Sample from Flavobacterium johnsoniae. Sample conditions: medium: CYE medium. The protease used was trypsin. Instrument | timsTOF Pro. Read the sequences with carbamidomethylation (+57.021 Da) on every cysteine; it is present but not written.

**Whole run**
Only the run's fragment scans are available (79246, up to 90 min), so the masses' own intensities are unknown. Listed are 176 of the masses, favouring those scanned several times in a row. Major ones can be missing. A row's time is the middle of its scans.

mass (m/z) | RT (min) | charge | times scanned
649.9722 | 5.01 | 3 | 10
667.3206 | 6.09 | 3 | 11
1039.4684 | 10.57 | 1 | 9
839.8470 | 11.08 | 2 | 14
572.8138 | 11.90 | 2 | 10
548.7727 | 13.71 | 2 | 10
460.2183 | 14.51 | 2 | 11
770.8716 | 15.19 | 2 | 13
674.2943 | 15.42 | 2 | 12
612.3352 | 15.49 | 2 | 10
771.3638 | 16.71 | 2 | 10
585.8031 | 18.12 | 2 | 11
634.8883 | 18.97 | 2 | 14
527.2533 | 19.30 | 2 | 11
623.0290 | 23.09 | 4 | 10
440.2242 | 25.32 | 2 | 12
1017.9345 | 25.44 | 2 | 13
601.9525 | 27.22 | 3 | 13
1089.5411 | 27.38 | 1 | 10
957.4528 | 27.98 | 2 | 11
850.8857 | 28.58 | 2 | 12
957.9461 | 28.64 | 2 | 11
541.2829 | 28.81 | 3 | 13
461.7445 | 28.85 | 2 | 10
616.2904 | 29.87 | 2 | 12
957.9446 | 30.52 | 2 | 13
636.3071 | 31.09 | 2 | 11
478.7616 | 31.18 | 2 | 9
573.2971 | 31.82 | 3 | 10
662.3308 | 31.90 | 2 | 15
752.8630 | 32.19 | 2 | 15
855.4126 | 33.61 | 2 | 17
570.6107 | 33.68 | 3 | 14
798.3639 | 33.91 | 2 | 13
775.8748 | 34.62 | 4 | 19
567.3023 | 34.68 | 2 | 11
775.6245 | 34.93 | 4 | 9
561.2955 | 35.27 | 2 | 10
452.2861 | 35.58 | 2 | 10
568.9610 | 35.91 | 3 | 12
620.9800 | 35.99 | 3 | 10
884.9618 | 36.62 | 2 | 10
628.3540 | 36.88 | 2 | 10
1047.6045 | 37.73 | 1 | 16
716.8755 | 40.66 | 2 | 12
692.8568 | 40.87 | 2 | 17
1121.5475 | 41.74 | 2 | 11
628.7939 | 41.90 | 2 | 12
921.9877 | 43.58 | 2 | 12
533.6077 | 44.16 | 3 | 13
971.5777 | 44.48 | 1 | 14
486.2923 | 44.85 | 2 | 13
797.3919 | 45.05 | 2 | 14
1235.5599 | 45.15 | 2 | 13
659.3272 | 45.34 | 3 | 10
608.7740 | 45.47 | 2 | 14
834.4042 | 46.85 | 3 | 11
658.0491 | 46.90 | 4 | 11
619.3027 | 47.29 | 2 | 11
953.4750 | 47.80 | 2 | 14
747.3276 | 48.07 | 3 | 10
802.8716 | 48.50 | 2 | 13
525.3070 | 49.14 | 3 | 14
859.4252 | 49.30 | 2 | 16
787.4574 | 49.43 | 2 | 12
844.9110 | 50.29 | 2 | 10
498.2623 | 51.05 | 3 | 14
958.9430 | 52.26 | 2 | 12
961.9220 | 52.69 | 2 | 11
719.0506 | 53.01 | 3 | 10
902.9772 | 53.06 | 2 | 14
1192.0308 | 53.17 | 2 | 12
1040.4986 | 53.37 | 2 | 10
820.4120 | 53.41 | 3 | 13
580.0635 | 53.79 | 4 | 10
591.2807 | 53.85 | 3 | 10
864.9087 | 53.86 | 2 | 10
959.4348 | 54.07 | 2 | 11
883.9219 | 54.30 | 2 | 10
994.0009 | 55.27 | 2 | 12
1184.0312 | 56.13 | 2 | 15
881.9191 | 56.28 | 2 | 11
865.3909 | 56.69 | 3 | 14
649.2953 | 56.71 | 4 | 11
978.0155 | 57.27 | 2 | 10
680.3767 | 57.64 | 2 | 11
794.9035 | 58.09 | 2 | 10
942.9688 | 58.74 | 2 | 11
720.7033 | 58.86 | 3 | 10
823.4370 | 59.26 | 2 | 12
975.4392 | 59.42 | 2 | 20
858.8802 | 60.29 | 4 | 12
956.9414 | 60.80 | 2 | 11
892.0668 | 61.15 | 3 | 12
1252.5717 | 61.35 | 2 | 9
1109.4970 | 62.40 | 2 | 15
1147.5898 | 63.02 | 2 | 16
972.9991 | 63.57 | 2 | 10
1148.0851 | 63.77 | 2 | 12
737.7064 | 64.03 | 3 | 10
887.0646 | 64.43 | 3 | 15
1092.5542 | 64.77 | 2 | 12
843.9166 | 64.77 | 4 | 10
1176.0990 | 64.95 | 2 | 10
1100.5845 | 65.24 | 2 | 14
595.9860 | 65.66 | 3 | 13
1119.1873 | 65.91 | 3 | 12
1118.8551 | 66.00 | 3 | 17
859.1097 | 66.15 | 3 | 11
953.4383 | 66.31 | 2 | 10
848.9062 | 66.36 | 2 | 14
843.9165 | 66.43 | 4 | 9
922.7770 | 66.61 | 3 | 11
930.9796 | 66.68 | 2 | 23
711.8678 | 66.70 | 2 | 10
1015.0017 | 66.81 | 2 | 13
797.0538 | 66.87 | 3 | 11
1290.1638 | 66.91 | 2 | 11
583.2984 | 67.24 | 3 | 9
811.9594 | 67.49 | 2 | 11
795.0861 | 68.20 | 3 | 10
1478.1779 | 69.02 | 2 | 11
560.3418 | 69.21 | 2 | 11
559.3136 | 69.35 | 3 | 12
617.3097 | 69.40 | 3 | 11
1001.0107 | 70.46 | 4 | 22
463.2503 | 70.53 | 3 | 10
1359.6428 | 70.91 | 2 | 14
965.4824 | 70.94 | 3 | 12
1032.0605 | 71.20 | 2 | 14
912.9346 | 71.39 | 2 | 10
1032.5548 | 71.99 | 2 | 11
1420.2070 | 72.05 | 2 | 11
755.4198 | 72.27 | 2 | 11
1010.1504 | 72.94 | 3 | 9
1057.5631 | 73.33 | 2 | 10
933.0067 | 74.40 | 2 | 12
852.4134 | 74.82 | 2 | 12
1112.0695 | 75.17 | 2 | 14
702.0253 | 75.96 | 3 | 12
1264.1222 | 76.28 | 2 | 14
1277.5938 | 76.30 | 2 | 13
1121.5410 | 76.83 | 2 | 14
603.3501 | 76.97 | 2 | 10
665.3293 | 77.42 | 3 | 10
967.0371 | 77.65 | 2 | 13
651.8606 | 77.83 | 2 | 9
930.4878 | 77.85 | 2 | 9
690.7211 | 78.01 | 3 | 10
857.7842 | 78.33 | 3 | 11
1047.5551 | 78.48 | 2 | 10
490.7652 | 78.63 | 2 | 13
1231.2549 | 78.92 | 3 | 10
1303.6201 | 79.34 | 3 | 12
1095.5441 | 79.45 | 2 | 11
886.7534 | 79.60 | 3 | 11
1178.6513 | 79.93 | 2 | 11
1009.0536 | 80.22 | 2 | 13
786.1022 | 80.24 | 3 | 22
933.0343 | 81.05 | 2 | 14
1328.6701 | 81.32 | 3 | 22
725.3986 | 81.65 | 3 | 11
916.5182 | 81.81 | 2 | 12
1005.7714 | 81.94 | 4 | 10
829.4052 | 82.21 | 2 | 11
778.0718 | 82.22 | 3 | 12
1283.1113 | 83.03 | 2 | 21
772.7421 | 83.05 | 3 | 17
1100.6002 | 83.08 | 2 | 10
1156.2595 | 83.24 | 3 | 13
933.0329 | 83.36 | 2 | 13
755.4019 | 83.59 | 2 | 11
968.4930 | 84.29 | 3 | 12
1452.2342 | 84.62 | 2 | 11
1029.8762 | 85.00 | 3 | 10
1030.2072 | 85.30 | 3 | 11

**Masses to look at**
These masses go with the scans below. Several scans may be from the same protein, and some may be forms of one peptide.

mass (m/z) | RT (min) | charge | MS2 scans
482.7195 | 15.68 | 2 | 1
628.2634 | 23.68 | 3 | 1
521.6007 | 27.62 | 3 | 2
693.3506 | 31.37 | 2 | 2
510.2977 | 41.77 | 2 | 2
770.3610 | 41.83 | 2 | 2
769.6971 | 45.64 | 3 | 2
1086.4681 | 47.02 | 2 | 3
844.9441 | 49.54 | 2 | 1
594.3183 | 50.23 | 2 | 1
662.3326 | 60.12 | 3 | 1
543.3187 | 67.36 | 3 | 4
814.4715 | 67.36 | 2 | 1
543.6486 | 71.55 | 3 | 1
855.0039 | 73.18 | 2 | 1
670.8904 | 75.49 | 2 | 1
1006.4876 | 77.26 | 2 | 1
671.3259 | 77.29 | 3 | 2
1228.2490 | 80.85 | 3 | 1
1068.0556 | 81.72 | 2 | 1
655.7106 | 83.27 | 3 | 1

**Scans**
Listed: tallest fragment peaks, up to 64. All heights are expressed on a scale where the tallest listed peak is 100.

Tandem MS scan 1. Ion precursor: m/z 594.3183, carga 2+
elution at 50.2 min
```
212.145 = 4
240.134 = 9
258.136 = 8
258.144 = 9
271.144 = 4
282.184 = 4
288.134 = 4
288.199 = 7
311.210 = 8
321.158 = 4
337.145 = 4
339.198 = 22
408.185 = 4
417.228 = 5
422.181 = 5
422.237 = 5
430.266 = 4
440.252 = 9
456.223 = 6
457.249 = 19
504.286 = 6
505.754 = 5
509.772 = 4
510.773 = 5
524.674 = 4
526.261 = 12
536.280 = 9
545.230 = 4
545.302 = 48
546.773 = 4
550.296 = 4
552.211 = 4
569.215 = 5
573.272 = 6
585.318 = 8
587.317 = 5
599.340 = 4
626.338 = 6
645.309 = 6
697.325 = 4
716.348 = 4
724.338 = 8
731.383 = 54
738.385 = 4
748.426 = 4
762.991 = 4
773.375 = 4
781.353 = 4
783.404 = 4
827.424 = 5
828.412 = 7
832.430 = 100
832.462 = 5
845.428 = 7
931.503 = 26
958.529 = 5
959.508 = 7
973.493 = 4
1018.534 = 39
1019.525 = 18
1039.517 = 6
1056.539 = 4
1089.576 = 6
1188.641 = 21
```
Likeliest peptide: TQLNDIKNEL
Confidence: very likely, 90%
Fragment assignments: 457.25 = b4; 585.32 = parent-H2O++; 599.34 = y5-NH3; 731.38 = y6; 827.42 = y7-H2O; 828.41 = y7-NH3; 845.43 = y7; 958.53 = y8; 1039.52 = b9-NH3; 1056.54 = b9
Probably mixed in: VASVTWEQIR/2 at m/z 594.82, with 258.14 = b3; 931.50 = y7; 1018.53 = y8; 1089.58 = y9

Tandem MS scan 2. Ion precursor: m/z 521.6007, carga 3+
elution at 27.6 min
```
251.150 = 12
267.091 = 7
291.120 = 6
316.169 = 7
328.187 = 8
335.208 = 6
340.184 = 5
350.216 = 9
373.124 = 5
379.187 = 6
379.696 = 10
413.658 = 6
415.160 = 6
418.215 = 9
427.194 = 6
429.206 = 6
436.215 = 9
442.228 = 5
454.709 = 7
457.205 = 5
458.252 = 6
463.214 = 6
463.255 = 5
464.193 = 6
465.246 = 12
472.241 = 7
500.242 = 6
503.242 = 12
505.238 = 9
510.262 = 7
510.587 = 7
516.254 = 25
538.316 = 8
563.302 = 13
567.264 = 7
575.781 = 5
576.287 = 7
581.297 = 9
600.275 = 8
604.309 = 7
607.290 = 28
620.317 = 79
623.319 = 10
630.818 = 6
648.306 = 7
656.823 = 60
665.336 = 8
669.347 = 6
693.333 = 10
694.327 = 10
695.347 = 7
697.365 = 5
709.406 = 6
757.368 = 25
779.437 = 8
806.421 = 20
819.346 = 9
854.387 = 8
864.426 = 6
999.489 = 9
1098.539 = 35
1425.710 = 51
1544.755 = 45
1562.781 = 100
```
Likeliest peptide: HIVDVGANHGTWTR
Confidence: near certain, 99%
Fragment assignments: 251.15 = b2; 328.19 = int(IVD); 350.22 = b3; 379.19 = y6++; 436.22 = y7++; 463.21 = y8-NH3++; 465.25 = b4; 472.24 = b9++; 500.24 = y9++; 563.30 = y4; 607.29 = y11++; 620.32 = y5; 648.31 = y12-NH3++; 656.82 = y12++; 757.37 = y6; 806.42 = b8; 854.39 = y7-NH3; 999.49 = y9; 1098.54 = y10; 1425.71 = y13; 1562.78 = parent

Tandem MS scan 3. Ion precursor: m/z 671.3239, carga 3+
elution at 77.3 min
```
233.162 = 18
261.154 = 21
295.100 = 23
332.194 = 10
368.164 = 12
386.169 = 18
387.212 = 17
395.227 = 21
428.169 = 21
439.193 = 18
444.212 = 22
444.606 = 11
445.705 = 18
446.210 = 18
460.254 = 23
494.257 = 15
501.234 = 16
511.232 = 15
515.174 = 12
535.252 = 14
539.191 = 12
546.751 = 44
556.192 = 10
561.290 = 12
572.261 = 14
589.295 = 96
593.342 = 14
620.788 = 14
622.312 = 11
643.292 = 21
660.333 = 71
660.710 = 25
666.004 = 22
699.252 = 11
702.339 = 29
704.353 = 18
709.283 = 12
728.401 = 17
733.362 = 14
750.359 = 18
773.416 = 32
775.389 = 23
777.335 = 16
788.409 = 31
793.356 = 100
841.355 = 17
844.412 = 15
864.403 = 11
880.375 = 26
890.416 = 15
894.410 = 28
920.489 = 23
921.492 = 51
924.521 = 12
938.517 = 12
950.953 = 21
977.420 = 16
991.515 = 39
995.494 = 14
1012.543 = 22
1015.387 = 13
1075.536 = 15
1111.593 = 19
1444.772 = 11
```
Likeliest peptide: LLYECNPMAFIAEQAGGK
Confidence: near certain, 99%
Fragment assignments: 261.15 = y3; 332.19 = y4; 386.17 = int(EQAG); 387.21 = y8++; 460.25 = y5; 589.30 = y6; 660.33 = y7; 773.42 = y8; 793.36 = b6; 890.42 = b7; 920.49 = y9; 991.52 = y10

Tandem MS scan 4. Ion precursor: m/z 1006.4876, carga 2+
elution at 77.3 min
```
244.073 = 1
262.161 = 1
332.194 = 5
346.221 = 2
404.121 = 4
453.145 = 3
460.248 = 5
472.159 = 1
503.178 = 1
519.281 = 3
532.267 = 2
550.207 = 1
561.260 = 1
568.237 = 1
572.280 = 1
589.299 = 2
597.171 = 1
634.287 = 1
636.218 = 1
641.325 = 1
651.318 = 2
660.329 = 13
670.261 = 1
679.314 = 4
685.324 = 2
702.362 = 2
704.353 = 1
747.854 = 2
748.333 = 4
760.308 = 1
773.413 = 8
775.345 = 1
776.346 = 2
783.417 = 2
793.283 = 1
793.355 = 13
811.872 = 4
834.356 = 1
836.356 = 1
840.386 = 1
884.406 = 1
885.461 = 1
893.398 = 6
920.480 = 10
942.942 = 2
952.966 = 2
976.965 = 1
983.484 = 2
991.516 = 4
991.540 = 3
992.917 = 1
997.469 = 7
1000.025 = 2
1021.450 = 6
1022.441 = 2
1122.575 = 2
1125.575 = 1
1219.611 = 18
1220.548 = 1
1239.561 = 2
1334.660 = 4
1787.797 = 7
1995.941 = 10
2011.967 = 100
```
Same neutral mass as scan 3, at another charge and at about the same time. The peaks in common include scan 3's b6, y4, y5, y6, y7, y8, y9 and y10.
Likeliest peptide: LLYECNPMAFIAEQAGGK
Confidence: near certain, 99%
Fragment assignments: 332.19 = y4; 404.12 = int(ECN); 453.15 = int(YEC); 460.25 = y5; 519.28 = b4; 589.30 = y6; 651.32 = a5; 660.33 = y7; 679.31 = b5; 773.41 = y8; 775.35 = b6-H2O; 793.36 = b6; 811.87 = y15++; 884.41 = y16-H2O++; 893.40 = y16++; 920.48 = y9; 991.52 = y10; 997.47 = parent-H2O++; 1021.45 = b8; 1122.58 = y11; 1219.61 = y12; 1239.56 = b10; 2011.97 = parent

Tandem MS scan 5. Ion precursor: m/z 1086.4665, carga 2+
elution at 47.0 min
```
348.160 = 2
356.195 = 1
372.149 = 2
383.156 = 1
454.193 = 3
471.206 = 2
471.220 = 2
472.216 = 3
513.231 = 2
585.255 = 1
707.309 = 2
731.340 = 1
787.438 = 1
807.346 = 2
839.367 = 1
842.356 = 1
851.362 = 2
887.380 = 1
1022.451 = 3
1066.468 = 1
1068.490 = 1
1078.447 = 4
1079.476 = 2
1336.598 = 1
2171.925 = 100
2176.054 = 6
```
Likeliest peptide: QGVDAPYSCQGGICSSCLGR
Confidence: toss-up, 60%
Other candidates: something else [toss-up, 40%]
Fragment assignments: 383.16 = b4-NH3; 454.19 = b5-NH3; 471.22 = b5; 731.34 = b7; 842.36 = y15-H2O++; 851.36 = y15++; 1022.45 = y19++; 1066.47 = y10; 2171.93 = parent

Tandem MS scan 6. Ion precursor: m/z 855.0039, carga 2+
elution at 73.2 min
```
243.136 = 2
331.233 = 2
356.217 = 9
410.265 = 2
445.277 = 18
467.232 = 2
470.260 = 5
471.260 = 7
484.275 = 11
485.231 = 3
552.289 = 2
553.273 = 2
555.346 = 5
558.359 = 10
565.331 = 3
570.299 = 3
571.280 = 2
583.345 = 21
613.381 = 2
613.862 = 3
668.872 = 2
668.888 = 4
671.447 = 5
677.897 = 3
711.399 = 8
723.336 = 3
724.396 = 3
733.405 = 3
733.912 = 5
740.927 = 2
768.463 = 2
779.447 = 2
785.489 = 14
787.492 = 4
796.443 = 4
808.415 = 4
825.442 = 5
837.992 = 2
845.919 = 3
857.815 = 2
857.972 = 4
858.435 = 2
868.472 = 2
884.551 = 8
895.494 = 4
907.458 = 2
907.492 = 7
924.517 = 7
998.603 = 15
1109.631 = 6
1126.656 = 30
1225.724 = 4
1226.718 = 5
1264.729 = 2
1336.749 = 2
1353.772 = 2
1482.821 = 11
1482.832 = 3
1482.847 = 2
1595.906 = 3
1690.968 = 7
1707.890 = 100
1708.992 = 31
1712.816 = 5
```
Likeliest peptide: IIEQVQNVNLINALK
Confidence: near certain, 99%
Fragment assignments: 243.14 = int(IE); 331.23 = y3; 356.22 = b3; 445.28 = y4; 470.26 = int(IEQV); 484.28 = b4; 485.23 = int(EQVQ); 555.35 = a5; 558.36 = y5; 565.33 = b5-H2O; 583.35 = b5; 668.89 = y12-NH3++; 671.45 = y6; 711.40 = b6; 733.41 = y13-NH3++; 733.91 = y13-NH3++ isotope; 768.46 = y7-NH3; 785.49 = y7; 808.42 = b7-NH3; 825.44 = b7; 884.55 = y8; 907.49 = b8-NH3; 924.52 = b8; 998.60 = y9; 1109.63 = y10-NH3; 1126.66 = y10; 1225.72 = y11; 1226.72 = y11 isotope; 1264.73 = b11; 1336.75 = y12-NH3; 1353.77 = y12; 1482.83 = y13; 1595.91 = y14; 1708.99 = parent

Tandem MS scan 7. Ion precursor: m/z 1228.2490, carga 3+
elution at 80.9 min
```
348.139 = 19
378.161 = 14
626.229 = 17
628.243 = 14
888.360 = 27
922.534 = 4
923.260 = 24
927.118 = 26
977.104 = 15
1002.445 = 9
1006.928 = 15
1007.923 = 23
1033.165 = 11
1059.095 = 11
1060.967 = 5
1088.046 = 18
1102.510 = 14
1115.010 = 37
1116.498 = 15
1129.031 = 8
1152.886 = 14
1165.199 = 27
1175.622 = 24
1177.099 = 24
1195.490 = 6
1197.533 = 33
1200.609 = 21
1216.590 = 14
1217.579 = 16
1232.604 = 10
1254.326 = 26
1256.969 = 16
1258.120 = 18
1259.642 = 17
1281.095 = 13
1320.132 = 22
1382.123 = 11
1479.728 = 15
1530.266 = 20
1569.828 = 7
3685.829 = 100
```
Likeliest peptide: NSILTDSEIAEGLILTCQAHPTSETIYVDYDDV
Confidence: very likely, 90%
Fragment assignments: 348.14 = y3; 626.23 = y5; 888.36 = y7; 1006.93 = y17++; 1479.73 = b27++; 1569.83 = b15

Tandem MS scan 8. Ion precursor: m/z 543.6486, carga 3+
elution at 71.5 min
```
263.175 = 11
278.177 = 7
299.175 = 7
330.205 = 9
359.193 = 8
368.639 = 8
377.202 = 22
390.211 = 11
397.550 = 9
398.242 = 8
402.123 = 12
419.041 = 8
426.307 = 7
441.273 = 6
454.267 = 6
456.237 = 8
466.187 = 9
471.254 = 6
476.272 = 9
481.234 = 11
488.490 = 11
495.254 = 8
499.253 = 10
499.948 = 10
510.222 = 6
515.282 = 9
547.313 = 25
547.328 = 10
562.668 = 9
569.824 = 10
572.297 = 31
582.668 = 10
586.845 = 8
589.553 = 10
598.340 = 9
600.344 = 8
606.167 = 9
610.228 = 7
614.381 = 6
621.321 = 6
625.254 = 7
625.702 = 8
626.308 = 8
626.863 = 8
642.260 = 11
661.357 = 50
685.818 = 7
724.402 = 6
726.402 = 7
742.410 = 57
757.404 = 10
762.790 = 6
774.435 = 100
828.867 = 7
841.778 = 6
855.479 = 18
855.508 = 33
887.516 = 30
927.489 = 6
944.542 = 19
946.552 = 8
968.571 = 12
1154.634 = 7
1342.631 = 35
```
Likeliest peptide: TKN(+0.98)GLGIGILNAVTEK
Confidence: very likely, 95%
Fragment assignments: 359.19 = y3-H2O; 377.20 = y3; 398.24 = int(GILN); 476.27 = y4; 515.28 = b5; 547.31 = y5; 572.30 = b6; 626.86 = b13++; 661.36 = y6; 724.40 = b8-H2O; 742.41 = b8; 757.40 = y7-NH3; 774.44 = y7; 855.48 = b9; 887.52 = y8; 944.54 = y9; 968.57 = b10

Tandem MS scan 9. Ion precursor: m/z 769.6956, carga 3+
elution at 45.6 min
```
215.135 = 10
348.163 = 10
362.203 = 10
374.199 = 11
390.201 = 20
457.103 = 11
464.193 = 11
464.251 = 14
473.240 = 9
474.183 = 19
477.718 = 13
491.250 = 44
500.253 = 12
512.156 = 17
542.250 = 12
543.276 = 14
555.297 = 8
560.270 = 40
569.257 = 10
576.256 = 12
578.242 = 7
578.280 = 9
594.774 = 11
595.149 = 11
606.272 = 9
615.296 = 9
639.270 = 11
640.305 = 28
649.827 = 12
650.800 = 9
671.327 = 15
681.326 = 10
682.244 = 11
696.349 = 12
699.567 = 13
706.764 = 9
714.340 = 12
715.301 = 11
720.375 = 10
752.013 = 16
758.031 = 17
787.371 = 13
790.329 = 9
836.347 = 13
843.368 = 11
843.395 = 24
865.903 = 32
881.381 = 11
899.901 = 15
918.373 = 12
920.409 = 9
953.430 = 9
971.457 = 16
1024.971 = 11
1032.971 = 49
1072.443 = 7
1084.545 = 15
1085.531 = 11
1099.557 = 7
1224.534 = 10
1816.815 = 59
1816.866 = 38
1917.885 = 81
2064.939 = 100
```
Likeliest peptide: ELFTSSSEENVIQGSQEGHTK
Confidence: very likely, 90%
Fragment assignments: 215.14 = a2; 362.20 = a3; 390.20 = b3; 473.24 = b4-H2O; 477.72 = y9-NH3++; 491.25 = b4; 560.27 = b5-H2O; 578.28 = b5; 681.33 = y6-H2O; 843.40 = y8; 881.38 = b8; 899.90 = y17-H2O++; 953.43 = y9-H2O; 971.46 = y9; 1032.97 = y19++; 1084.55 = y10; 1816.82 = y17; 1917.89 = y18; 2064.94 = y19

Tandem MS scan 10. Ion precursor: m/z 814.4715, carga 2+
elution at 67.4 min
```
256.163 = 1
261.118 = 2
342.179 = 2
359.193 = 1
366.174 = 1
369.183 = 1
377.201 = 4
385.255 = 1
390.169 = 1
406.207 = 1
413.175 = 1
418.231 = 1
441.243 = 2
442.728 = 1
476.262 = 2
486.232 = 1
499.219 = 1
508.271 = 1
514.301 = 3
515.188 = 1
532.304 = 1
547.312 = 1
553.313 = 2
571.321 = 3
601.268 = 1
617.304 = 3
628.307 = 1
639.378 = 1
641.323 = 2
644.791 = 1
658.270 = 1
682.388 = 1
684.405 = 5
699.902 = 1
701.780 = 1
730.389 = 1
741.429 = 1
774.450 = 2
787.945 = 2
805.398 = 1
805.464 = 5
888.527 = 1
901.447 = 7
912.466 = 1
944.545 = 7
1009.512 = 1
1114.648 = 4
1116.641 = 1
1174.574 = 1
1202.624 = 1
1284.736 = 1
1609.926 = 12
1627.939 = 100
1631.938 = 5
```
Compared with scan 8, the neutral mass is about 1.00 Da lighter. The peaks in common include scan 8's y3, y5, y7 and y9. Shifted by that mass: scan 8's b8 to 741.43.
Likeliest peptide: TKNGLGIGILNAVTEK
Confidence: near certain, 99%
Fragment assignments: 359.19 = y3-H2O; 377.20 = y3; 514.30 = b5; 547.31 = y5; 553.31 = b6-H2O; 571.32 = b6; 684.41 = b7; 699.90 = y14++; 741.43 = b8; 774.45 = y7; 805.46 = parent-H2O++; 944.55 = y9; 1114.65 = y11; 1284.74 = y13; 1627.94 = parent

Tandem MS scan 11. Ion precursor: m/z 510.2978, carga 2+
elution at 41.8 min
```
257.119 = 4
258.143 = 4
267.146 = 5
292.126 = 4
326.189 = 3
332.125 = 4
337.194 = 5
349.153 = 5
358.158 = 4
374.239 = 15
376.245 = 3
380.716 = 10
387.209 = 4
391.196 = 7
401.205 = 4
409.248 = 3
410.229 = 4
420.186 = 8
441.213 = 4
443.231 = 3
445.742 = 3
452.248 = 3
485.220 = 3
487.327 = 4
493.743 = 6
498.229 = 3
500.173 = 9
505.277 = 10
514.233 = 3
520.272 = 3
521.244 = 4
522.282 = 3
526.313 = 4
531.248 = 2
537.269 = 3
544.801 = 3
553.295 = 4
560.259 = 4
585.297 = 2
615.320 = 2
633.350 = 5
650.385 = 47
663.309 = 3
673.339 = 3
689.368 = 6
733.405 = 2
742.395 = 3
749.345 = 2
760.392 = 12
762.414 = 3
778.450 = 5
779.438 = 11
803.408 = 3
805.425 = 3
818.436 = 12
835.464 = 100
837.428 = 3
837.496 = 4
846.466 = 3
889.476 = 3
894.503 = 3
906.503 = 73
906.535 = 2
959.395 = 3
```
Likeliest peptide: IAGQYINLK
Confidence: near certain, 99%
Fragment assignments: 292.13 = int(QY); 374.24 = y3; 391.20 = int(YIN); 420.19 = int(AGQY); 487.33 = y4; 650.39 = y5; 760.39 = b7; 778.45 = y6; 818.44 = y7-NH3; 835.46 = y7; 889.48 = y8-NH3; 906.50 = y8

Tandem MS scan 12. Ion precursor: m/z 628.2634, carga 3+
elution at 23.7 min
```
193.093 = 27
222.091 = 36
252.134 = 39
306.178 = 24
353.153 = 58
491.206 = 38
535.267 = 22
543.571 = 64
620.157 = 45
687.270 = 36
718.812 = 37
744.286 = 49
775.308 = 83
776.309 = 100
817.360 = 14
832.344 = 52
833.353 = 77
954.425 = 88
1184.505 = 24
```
Likeliest peptide: GYIDSYDDHDNENTPK
Confidence: very likely, 90%
Fragment assignments: 306.18 = a3; 775.31 = y13++; 817.36 = y7; 954.43 = y8; 1184.51 = y10

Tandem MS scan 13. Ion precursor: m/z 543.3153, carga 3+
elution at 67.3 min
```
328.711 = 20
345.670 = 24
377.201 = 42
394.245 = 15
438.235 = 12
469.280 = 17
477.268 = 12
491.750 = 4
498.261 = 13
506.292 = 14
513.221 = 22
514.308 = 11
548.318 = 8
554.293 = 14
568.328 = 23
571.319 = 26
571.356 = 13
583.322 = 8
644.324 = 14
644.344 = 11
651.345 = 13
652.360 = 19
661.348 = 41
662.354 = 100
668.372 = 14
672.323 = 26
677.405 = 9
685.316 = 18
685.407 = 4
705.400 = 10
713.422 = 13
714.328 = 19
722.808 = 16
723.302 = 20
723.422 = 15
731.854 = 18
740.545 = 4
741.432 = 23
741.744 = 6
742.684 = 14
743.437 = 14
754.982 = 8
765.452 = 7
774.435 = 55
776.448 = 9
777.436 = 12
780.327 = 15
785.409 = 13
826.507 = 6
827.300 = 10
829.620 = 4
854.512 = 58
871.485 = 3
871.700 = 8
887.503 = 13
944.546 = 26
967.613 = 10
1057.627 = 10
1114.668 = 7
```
Same neutral mass as scan 10, in a different charge state and at about the same time. The peaks in common include that scan's b5, b6, b8, y3, y7, y9 and y11.
Likeliest peptide: TKNGLGIGILNAVTEK
Confidence: very likely, 90%
Fragment assignments: 377.20 = y3; 514.31 = b5; 554.29 = b6-NH3; 568.33 = b12-NH3++; 571.32 = b6; 644.32 = y6-NH3; 661.35 = y6; 668.37 = b14-NH3++; 723.42 = b8-H2O; 741.43 = b8; 774.44 = y7; 854.51 = b9; 887.50 = y8; 944.55 = y9; 1057.63 = y10; 1114.67 = y11

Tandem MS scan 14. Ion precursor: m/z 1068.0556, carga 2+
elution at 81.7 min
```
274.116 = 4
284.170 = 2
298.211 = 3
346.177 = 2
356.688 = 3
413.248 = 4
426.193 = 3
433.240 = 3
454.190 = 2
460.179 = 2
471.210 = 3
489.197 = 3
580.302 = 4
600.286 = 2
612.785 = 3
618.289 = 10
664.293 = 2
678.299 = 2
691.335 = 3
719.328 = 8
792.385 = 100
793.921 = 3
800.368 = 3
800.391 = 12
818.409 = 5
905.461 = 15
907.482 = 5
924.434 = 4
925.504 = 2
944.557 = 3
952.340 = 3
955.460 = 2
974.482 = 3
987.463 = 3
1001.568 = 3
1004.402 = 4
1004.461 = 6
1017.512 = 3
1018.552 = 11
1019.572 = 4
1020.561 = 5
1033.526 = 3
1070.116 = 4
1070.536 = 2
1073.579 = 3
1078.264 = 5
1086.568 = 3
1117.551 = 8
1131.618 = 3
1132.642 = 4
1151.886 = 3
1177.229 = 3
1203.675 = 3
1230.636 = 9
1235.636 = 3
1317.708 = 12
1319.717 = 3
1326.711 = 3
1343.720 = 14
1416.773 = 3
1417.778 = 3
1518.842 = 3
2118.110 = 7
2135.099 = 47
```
Likeliest peptide: GINDAFTVDAILIPDFGQTK
Confidence: very likely, 90%
Fragment assignments: 298.21 = int(AIL); 433.24 = y4; 454.19 = b5-NH3; 580.30 = y5; 600.29 = b6-H2O; 618.29 = b6; 678.30 = y6-NH3; 691.34 = a7; 719.33 = b7; 792.39 = y7; 800.39 = b8-H2O; 818.41 = b8; 905.46 = y8; 974.48 = y18-NH3++; 1004.46 = b10; 1018.55 = y9; 1117.55 = b11; 1230.64 = b12; 1317.71 = y12; 1326.71 = b13-NH3; 1343.72 = b13; 1416.77 = y13; 1417.78 = y13 isotope; 2135.10 = parent

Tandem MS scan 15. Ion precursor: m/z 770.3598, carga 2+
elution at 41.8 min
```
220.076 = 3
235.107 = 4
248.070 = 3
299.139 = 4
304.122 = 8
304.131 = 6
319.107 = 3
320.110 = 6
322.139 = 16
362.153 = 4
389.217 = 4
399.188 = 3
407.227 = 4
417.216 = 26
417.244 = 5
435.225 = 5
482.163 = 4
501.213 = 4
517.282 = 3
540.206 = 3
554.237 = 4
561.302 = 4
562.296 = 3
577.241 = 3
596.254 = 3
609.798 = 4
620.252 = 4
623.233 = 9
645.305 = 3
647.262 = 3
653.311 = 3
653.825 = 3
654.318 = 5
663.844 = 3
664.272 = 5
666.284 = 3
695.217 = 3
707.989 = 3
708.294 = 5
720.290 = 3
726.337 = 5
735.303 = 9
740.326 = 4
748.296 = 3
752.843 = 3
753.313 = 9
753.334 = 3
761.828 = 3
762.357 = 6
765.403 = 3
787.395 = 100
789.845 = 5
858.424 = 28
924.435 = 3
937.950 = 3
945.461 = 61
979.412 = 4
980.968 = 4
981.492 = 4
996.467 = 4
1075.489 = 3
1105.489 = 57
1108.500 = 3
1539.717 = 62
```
Likeliest peptide: AYSICSAPESGELR
Confidence: near certain, 99%
Fragment assignments: 220.08 = int(CS-CO); 235.11 = b2; 248.07 = int(CS); 304.13 = b3-H2O; 319.11 = int(CSA); 322.14 = b3; 407.23 = a4; 417.22 = b4-H2O; 417.24 = y3; 435.23 = b4; 561.30 = y5; 577.24 = b5-H2O; 609.80 = y11++; 653.31 = y12++; 664.27 = b6-H2O; 726.34 = y13-NH3++; 735.30 = b7-H2O; 753.33 = b7; 787.40 = y7; 858.42 = y8; 945.46 = y9; 979.41 = b9; 1105.49 = y10; 1539.72 = parent

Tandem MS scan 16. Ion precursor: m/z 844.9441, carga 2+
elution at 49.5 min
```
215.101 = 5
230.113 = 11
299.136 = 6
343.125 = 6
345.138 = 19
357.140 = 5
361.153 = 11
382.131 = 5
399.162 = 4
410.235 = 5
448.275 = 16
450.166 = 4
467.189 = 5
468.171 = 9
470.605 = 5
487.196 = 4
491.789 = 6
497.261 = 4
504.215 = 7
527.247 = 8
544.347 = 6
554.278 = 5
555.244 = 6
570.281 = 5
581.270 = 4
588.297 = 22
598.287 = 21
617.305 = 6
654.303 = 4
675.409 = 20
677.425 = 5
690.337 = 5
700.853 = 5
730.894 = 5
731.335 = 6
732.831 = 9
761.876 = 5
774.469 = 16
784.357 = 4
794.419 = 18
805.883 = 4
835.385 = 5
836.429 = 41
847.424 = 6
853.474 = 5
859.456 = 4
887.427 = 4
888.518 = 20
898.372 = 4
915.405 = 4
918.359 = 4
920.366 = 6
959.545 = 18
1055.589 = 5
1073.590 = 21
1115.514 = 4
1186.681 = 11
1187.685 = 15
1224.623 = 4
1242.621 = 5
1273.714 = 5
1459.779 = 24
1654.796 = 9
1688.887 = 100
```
Likeliest peptide: TQDASINANVNLTTVK
Confidence: near certain, 99%
Fragment assignments: 230.11 = b2; 345.14 = b3; 448.28 = y4; 598.29 = b6-H2O; 675.41 = y6; 774.47 = y7; 784.36 = b8-NH3; 794.42 = y15++; 836.43 = parent-NH3++; 888.52 = y8; 915.41 = b9; 959.55 = y9; 1055.59 = y10-H2O; 1073.59 = y10; 1186.68 = y11; 1187.69 = y11 isotope; 1273.71 = y12; 1459.78 = y14; 1688.89 = parent

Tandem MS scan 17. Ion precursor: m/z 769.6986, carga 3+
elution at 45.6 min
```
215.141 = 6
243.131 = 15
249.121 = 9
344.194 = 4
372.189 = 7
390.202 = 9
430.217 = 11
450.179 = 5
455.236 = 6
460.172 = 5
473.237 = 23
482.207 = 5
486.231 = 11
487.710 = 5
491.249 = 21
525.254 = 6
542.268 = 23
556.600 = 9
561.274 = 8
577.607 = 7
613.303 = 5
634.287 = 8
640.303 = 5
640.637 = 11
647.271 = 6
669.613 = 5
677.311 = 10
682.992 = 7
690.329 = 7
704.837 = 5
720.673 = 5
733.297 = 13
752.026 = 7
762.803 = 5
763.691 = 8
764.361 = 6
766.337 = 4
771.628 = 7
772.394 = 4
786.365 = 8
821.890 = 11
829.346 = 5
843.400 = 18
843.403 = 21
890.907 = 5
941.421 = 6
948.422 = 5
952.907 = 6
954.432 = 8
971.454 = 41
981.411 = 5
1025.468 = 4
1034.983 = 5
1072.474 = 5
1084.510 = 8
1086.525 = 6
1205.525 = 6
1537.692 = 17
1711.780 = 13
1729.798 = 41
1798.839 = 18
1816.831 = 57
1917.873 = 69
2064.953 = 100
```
The same precursor as scan 9 and at about the same time. The peaks in common include that scan's b3, b4, y8, y9, y17, y18 and y19.
Likeliest peptide: ELFTSSSEENVIQGSQEGHTK
Confidence: very likely, 90%
Fragment assignments: 215.14 = a2; 243.13 = b2; 249.12 = int(FT); 372.19 = b3-H2O; 390.20 = b3; 473.24 = b4-H2O; 486.23 = y9++; 491.25 = b4; 704.84 = y13-H2O++; 763.69 = parent-H2O+++; 786.37 = y7; 821.89 = y15++; 843.40 = y8; 954.43 = y9-NH3; 971.45 = y9; 1072.47 = b20-NH3++; 1205.53 = b11-H2O; 1711.78 = y16-H2O; 1729.80 = y16; 1798.84 = y17-H2O; 1816.83 = y17; 1917.87 = y18; 2064.95 = y19

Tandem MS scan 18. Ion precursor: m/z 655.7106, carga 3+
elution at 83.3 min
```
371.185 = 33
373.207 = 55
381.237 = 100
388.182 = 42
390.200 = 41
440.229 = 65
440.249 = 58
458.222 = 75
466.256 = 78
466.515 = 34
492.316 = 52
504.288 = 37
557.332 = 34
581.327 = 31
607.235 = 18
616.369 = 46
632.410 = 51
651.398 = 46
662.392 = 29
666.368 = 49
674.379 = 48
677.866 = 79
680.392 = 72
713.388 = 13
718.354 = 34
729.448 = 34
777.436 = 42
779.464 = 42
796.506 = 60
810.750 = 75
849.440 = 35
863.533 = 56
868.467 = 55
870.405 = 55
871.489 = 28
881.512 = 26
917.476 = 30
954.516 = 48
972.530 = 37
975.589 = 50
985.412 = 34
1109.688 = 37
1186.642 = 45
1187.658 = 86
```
Likeliest peptide: QLEIPVVTLNELLLENK
Confidence: very likely, 90%
Fragment assignments: 390.20 = y3; 458.22 = int(TLNE); 581.33 = b5; 616.37 = y5; 662.39 = b6-H2O; 680.39 = b6; 729.45 = y6; 779.46 = b7; 954.52 = y8-H2O; 972.53 = y8; 975.59 = b9-H2O

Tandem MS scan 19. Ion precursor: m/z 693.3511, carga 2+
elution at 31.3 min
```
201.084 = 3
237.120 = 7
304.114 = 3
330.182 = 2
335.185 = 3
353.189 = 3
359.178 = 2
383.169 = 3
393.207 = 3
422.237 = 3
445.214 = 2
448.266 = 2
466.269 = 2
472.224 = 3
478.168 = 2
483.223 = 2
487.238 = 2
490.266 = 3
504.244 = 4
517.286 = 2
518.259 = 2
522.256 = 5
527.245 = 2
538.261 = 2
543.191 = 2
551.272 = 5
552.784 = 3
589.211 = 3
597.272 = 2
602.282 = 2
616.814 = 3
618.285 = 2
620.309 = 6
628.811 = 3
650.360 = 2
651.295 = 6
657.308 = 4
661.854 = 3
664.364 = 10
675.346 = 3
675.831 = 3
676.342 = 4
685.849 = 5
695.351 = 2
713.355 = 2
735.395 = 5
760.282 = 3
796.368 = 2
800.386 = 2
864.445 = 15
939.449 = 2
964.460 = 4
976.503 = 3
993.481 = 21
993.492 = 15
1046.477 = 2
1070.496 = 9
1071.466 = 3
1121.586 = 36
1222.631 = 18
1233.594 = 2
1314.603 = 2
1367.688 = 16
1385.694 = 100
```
Likeliest peptide: YTKEEALEAGFK
Confidence: near certain, 99%
Fragment assignments: 237.12 = a2; 393.21 = b3; 422.24 = y4; 504.24 = b4-H2O; 518.26 = b9++; 522.26 = b4; 538.26 = b10-NH3++; 551.27 = y5; 552.78 = y10-NH3++; 620.31 = b11++; 651.30 = b5; 664.36 = y6; 735.40 = y7; 864.45 = y8; 964.46 = b8; 993.49 = y9; 1121.59 = y10; 1222.63 = y11; 1385.69 = parent

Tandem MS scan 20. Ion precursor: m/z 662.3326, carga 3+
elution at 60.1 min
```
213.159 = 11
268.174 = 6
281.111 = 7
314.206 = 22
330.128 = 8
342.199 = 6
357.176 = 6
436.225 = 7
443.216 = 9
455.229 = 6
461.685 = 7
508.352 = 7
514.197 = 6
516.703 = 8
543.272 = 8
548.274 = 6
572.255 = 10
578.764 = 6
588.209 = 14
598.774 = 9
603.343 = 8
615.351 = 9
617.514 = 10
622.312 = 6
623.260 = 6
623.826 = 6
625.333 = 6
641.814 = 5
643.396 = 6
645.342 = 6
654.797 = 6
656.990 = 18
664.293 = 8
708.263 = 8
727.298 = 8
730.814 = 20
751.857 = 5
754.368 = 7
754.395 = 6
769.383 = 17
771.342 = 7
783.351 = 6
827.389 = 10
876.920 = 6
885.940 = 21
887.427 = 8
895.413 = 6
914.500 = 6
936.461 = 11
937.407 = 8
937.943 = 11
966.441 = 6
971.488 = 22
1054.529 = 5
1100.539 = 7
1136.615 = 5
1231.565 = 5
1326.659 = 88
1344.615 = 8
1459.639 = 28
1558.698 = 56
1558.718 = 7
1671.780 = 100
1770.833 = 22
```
Likeliest peptide: ITVLVDDEETTFEMSKK
Confidence: near certain, 99%
Fragment assignments: 213.16 = int(VL); 314.21 = b3; 330.13 = int(VDD); 443.22 = int(LVDD); 508.35 = b5-H2O; 622.31 = y5; 664.29 = y11-NH3++; 769.38 = y6; 771.34 = y13-NH3++; 827.39 = y14-H2O++; 876.92 = y15-H2O++; 885.94 = y15++; 936.46 = y16++; 971.49 = y8; 1100.54 = y9; 1344.62 = y11; 1459.64 = y12; 1558.70 = y13; 1671.78 = y14; 1770.83 = y15

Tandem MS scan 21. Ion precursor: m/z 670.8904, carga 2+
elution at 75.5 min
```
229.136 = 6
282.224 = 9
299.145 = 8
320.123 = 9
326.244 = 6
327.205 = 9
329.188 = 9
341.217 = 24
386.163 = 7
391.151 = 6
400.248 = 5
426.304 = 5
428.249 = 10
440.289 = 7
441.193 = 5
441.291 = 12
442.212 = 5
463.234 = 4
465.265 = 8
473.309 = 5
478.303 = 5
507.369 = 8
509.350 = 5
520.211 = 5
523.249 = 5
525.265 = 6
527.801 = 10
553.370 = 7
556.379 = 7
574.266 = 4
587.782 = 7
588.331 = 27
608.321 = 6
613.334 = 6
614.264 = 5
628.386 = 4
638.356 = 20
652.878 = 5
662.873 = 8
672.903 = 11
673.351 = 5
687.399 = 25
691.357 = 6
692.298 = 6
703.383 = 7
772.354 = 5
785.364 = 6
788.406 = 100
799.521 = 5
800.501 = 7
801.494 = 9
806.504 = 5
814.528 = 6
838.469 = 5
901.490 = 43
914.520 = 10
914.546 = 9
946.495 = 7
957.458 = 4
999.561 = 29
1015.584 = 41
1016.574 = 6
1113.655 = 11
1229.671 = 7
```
Likeliest peptide: INIVIPMAGLGSR
Confidence: very likely, 90%
Fragment assignments: 326.24 = int(IVI); 341.22 = b3; 440.29 = b4; 553.37 = b5; 673.35 = y7-H2O; 691.36 = y7; 788.41 = y8; 901.49 = y9; 1113.66 = y11
Probably mixed in: LNVTNLVDLVNK/2 at m/z 671.39, with 428.25 = b4; 473.31 = y4; 588.33 = y5; 687.40 = y6; 1015.58 = y9

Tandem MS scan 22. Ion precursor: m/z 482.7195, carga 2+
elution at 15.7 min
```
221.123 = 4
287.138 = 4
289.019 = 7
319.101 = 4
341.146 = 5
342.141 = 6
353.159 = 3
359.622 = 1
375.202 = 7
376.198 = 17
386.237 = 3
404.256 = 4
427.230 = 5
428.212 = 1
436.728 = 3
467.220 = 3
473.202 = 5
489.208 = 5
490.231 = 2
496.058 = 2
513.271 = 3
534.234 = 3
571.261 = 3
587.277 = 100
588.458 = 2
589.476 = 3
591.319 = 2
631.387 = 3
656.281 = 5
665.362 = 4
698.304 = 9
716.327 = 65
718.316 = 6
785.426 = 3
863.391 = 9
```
Likeliest peptide: TFEPDAER
Confidence: near certain, 99%
Fragment assignments: 287.14 = y2-NH3; 375.20 = y3; 473.20 = y4-NH3; 490.23 = y4; 587.28 = y5; 716.33 = y6; 863.39 = y7

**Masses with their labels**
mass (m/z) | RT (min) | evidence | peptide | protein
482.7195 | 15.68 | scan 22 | TFEPDAER | Ferredoxin (A5FL38)
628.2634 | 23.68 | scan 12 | GYIDSYDDHDNENTPK | Uncharacterized protein (A5FJ27)
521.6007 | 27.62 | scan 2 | HIVDVGANHGTWTR | Methyltransferase FkbM family (A5FN58)
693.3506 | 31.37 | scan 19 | YTKEEALEAGFK | Methyltransferase FkbM family (A5FN58)
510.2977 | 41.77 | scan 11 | IAGQYINLK | Ferredoxin (A5FL38)
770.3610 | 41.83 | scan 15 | AYSICSAPESGELR | Ferredoxin (A5FL38)
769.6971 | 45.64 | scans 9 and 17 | ELFTSSSEENVIQGSQEGHTK | Ferredoxin (A5FL38)
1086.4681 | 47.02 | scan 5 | QGVDAPYSCQGGICSSCLGR (uncertain) | Ferredoxin (A5FL38), if the peptide is right
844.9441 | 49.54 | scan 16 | TQDASINANVNLTTVK | Uncharacterized protein (A5FJ27)
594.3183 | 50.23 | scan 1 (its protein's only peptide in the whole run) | TQLNDIKNEL | Transcriptional regulator (A0A1J7BTN7) (rests on one peptide)
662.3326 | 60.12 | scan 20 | ITVLVDDEETTFEMSKK | Ferredoxin (A5FL38)
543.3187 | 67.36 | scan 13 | TKNGLGIGILNAVTEK | Uncharacterized protein (A5FJ27)
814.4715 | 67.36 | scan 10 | TKNGLGIGILNAVTEK | Uncharacterized protein (A5FJ27)
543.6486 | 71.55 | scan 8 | TKN(+0.98)GLGIGILNAVTEK | Uncharacterized protein (A5FJ27)
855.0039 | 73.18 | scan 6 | IIEQVQNVNLINALK | Uncharacterized protein (A5FJ27)
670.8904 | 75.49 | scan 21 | INIVIPMAGLGSR | Nucleotidyl transferase (A5FN42)
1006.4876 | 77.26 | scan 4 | LLYECNPMAFIAEQAGGK | fbp
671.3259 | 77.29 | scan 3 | LLYECNPMAFIAEQAGGK | fbp
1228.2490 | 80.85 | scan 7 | NSILTDSEIAEGLILTCQAHPTSETIYVDYDDV | Ferredoxin (A5FL38)
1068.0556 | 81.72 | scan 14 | GINDAFTVDAILIPDFGQTK | Uncharacterized protein (A5FJ27)
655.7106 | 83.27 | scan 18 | QLEIPVVTLNELLLENK | Methyltransferase FkbM family (A5FN58)

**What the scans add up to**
- Scans 2, 18 and 19: 3 peptides of Methyltransferase FkbM family (Fjoh_0324, A5FN58). These scans cover residues 56-69 and 132-160 of its 256 residues.
- Scans 6, 8, 10, 12, 13, 14 and 16: 5 peptides of Uncharacterized protein (Fjoh_1765, A5FJ27). These scans cover residues 262-281, 336-350, 355-370, 538-553 and 650-665 of its 808 residues.
- Scans 7, 9, 11, 15, 17, 20 and 22: 6 peptides of Ferredoxin (Fjoh_1048, A5FL38). These scans cover residues 37-45, 56-69, 104-111, 241-278 and 318-350 of its 350 residues. Scan 5 may belong here too.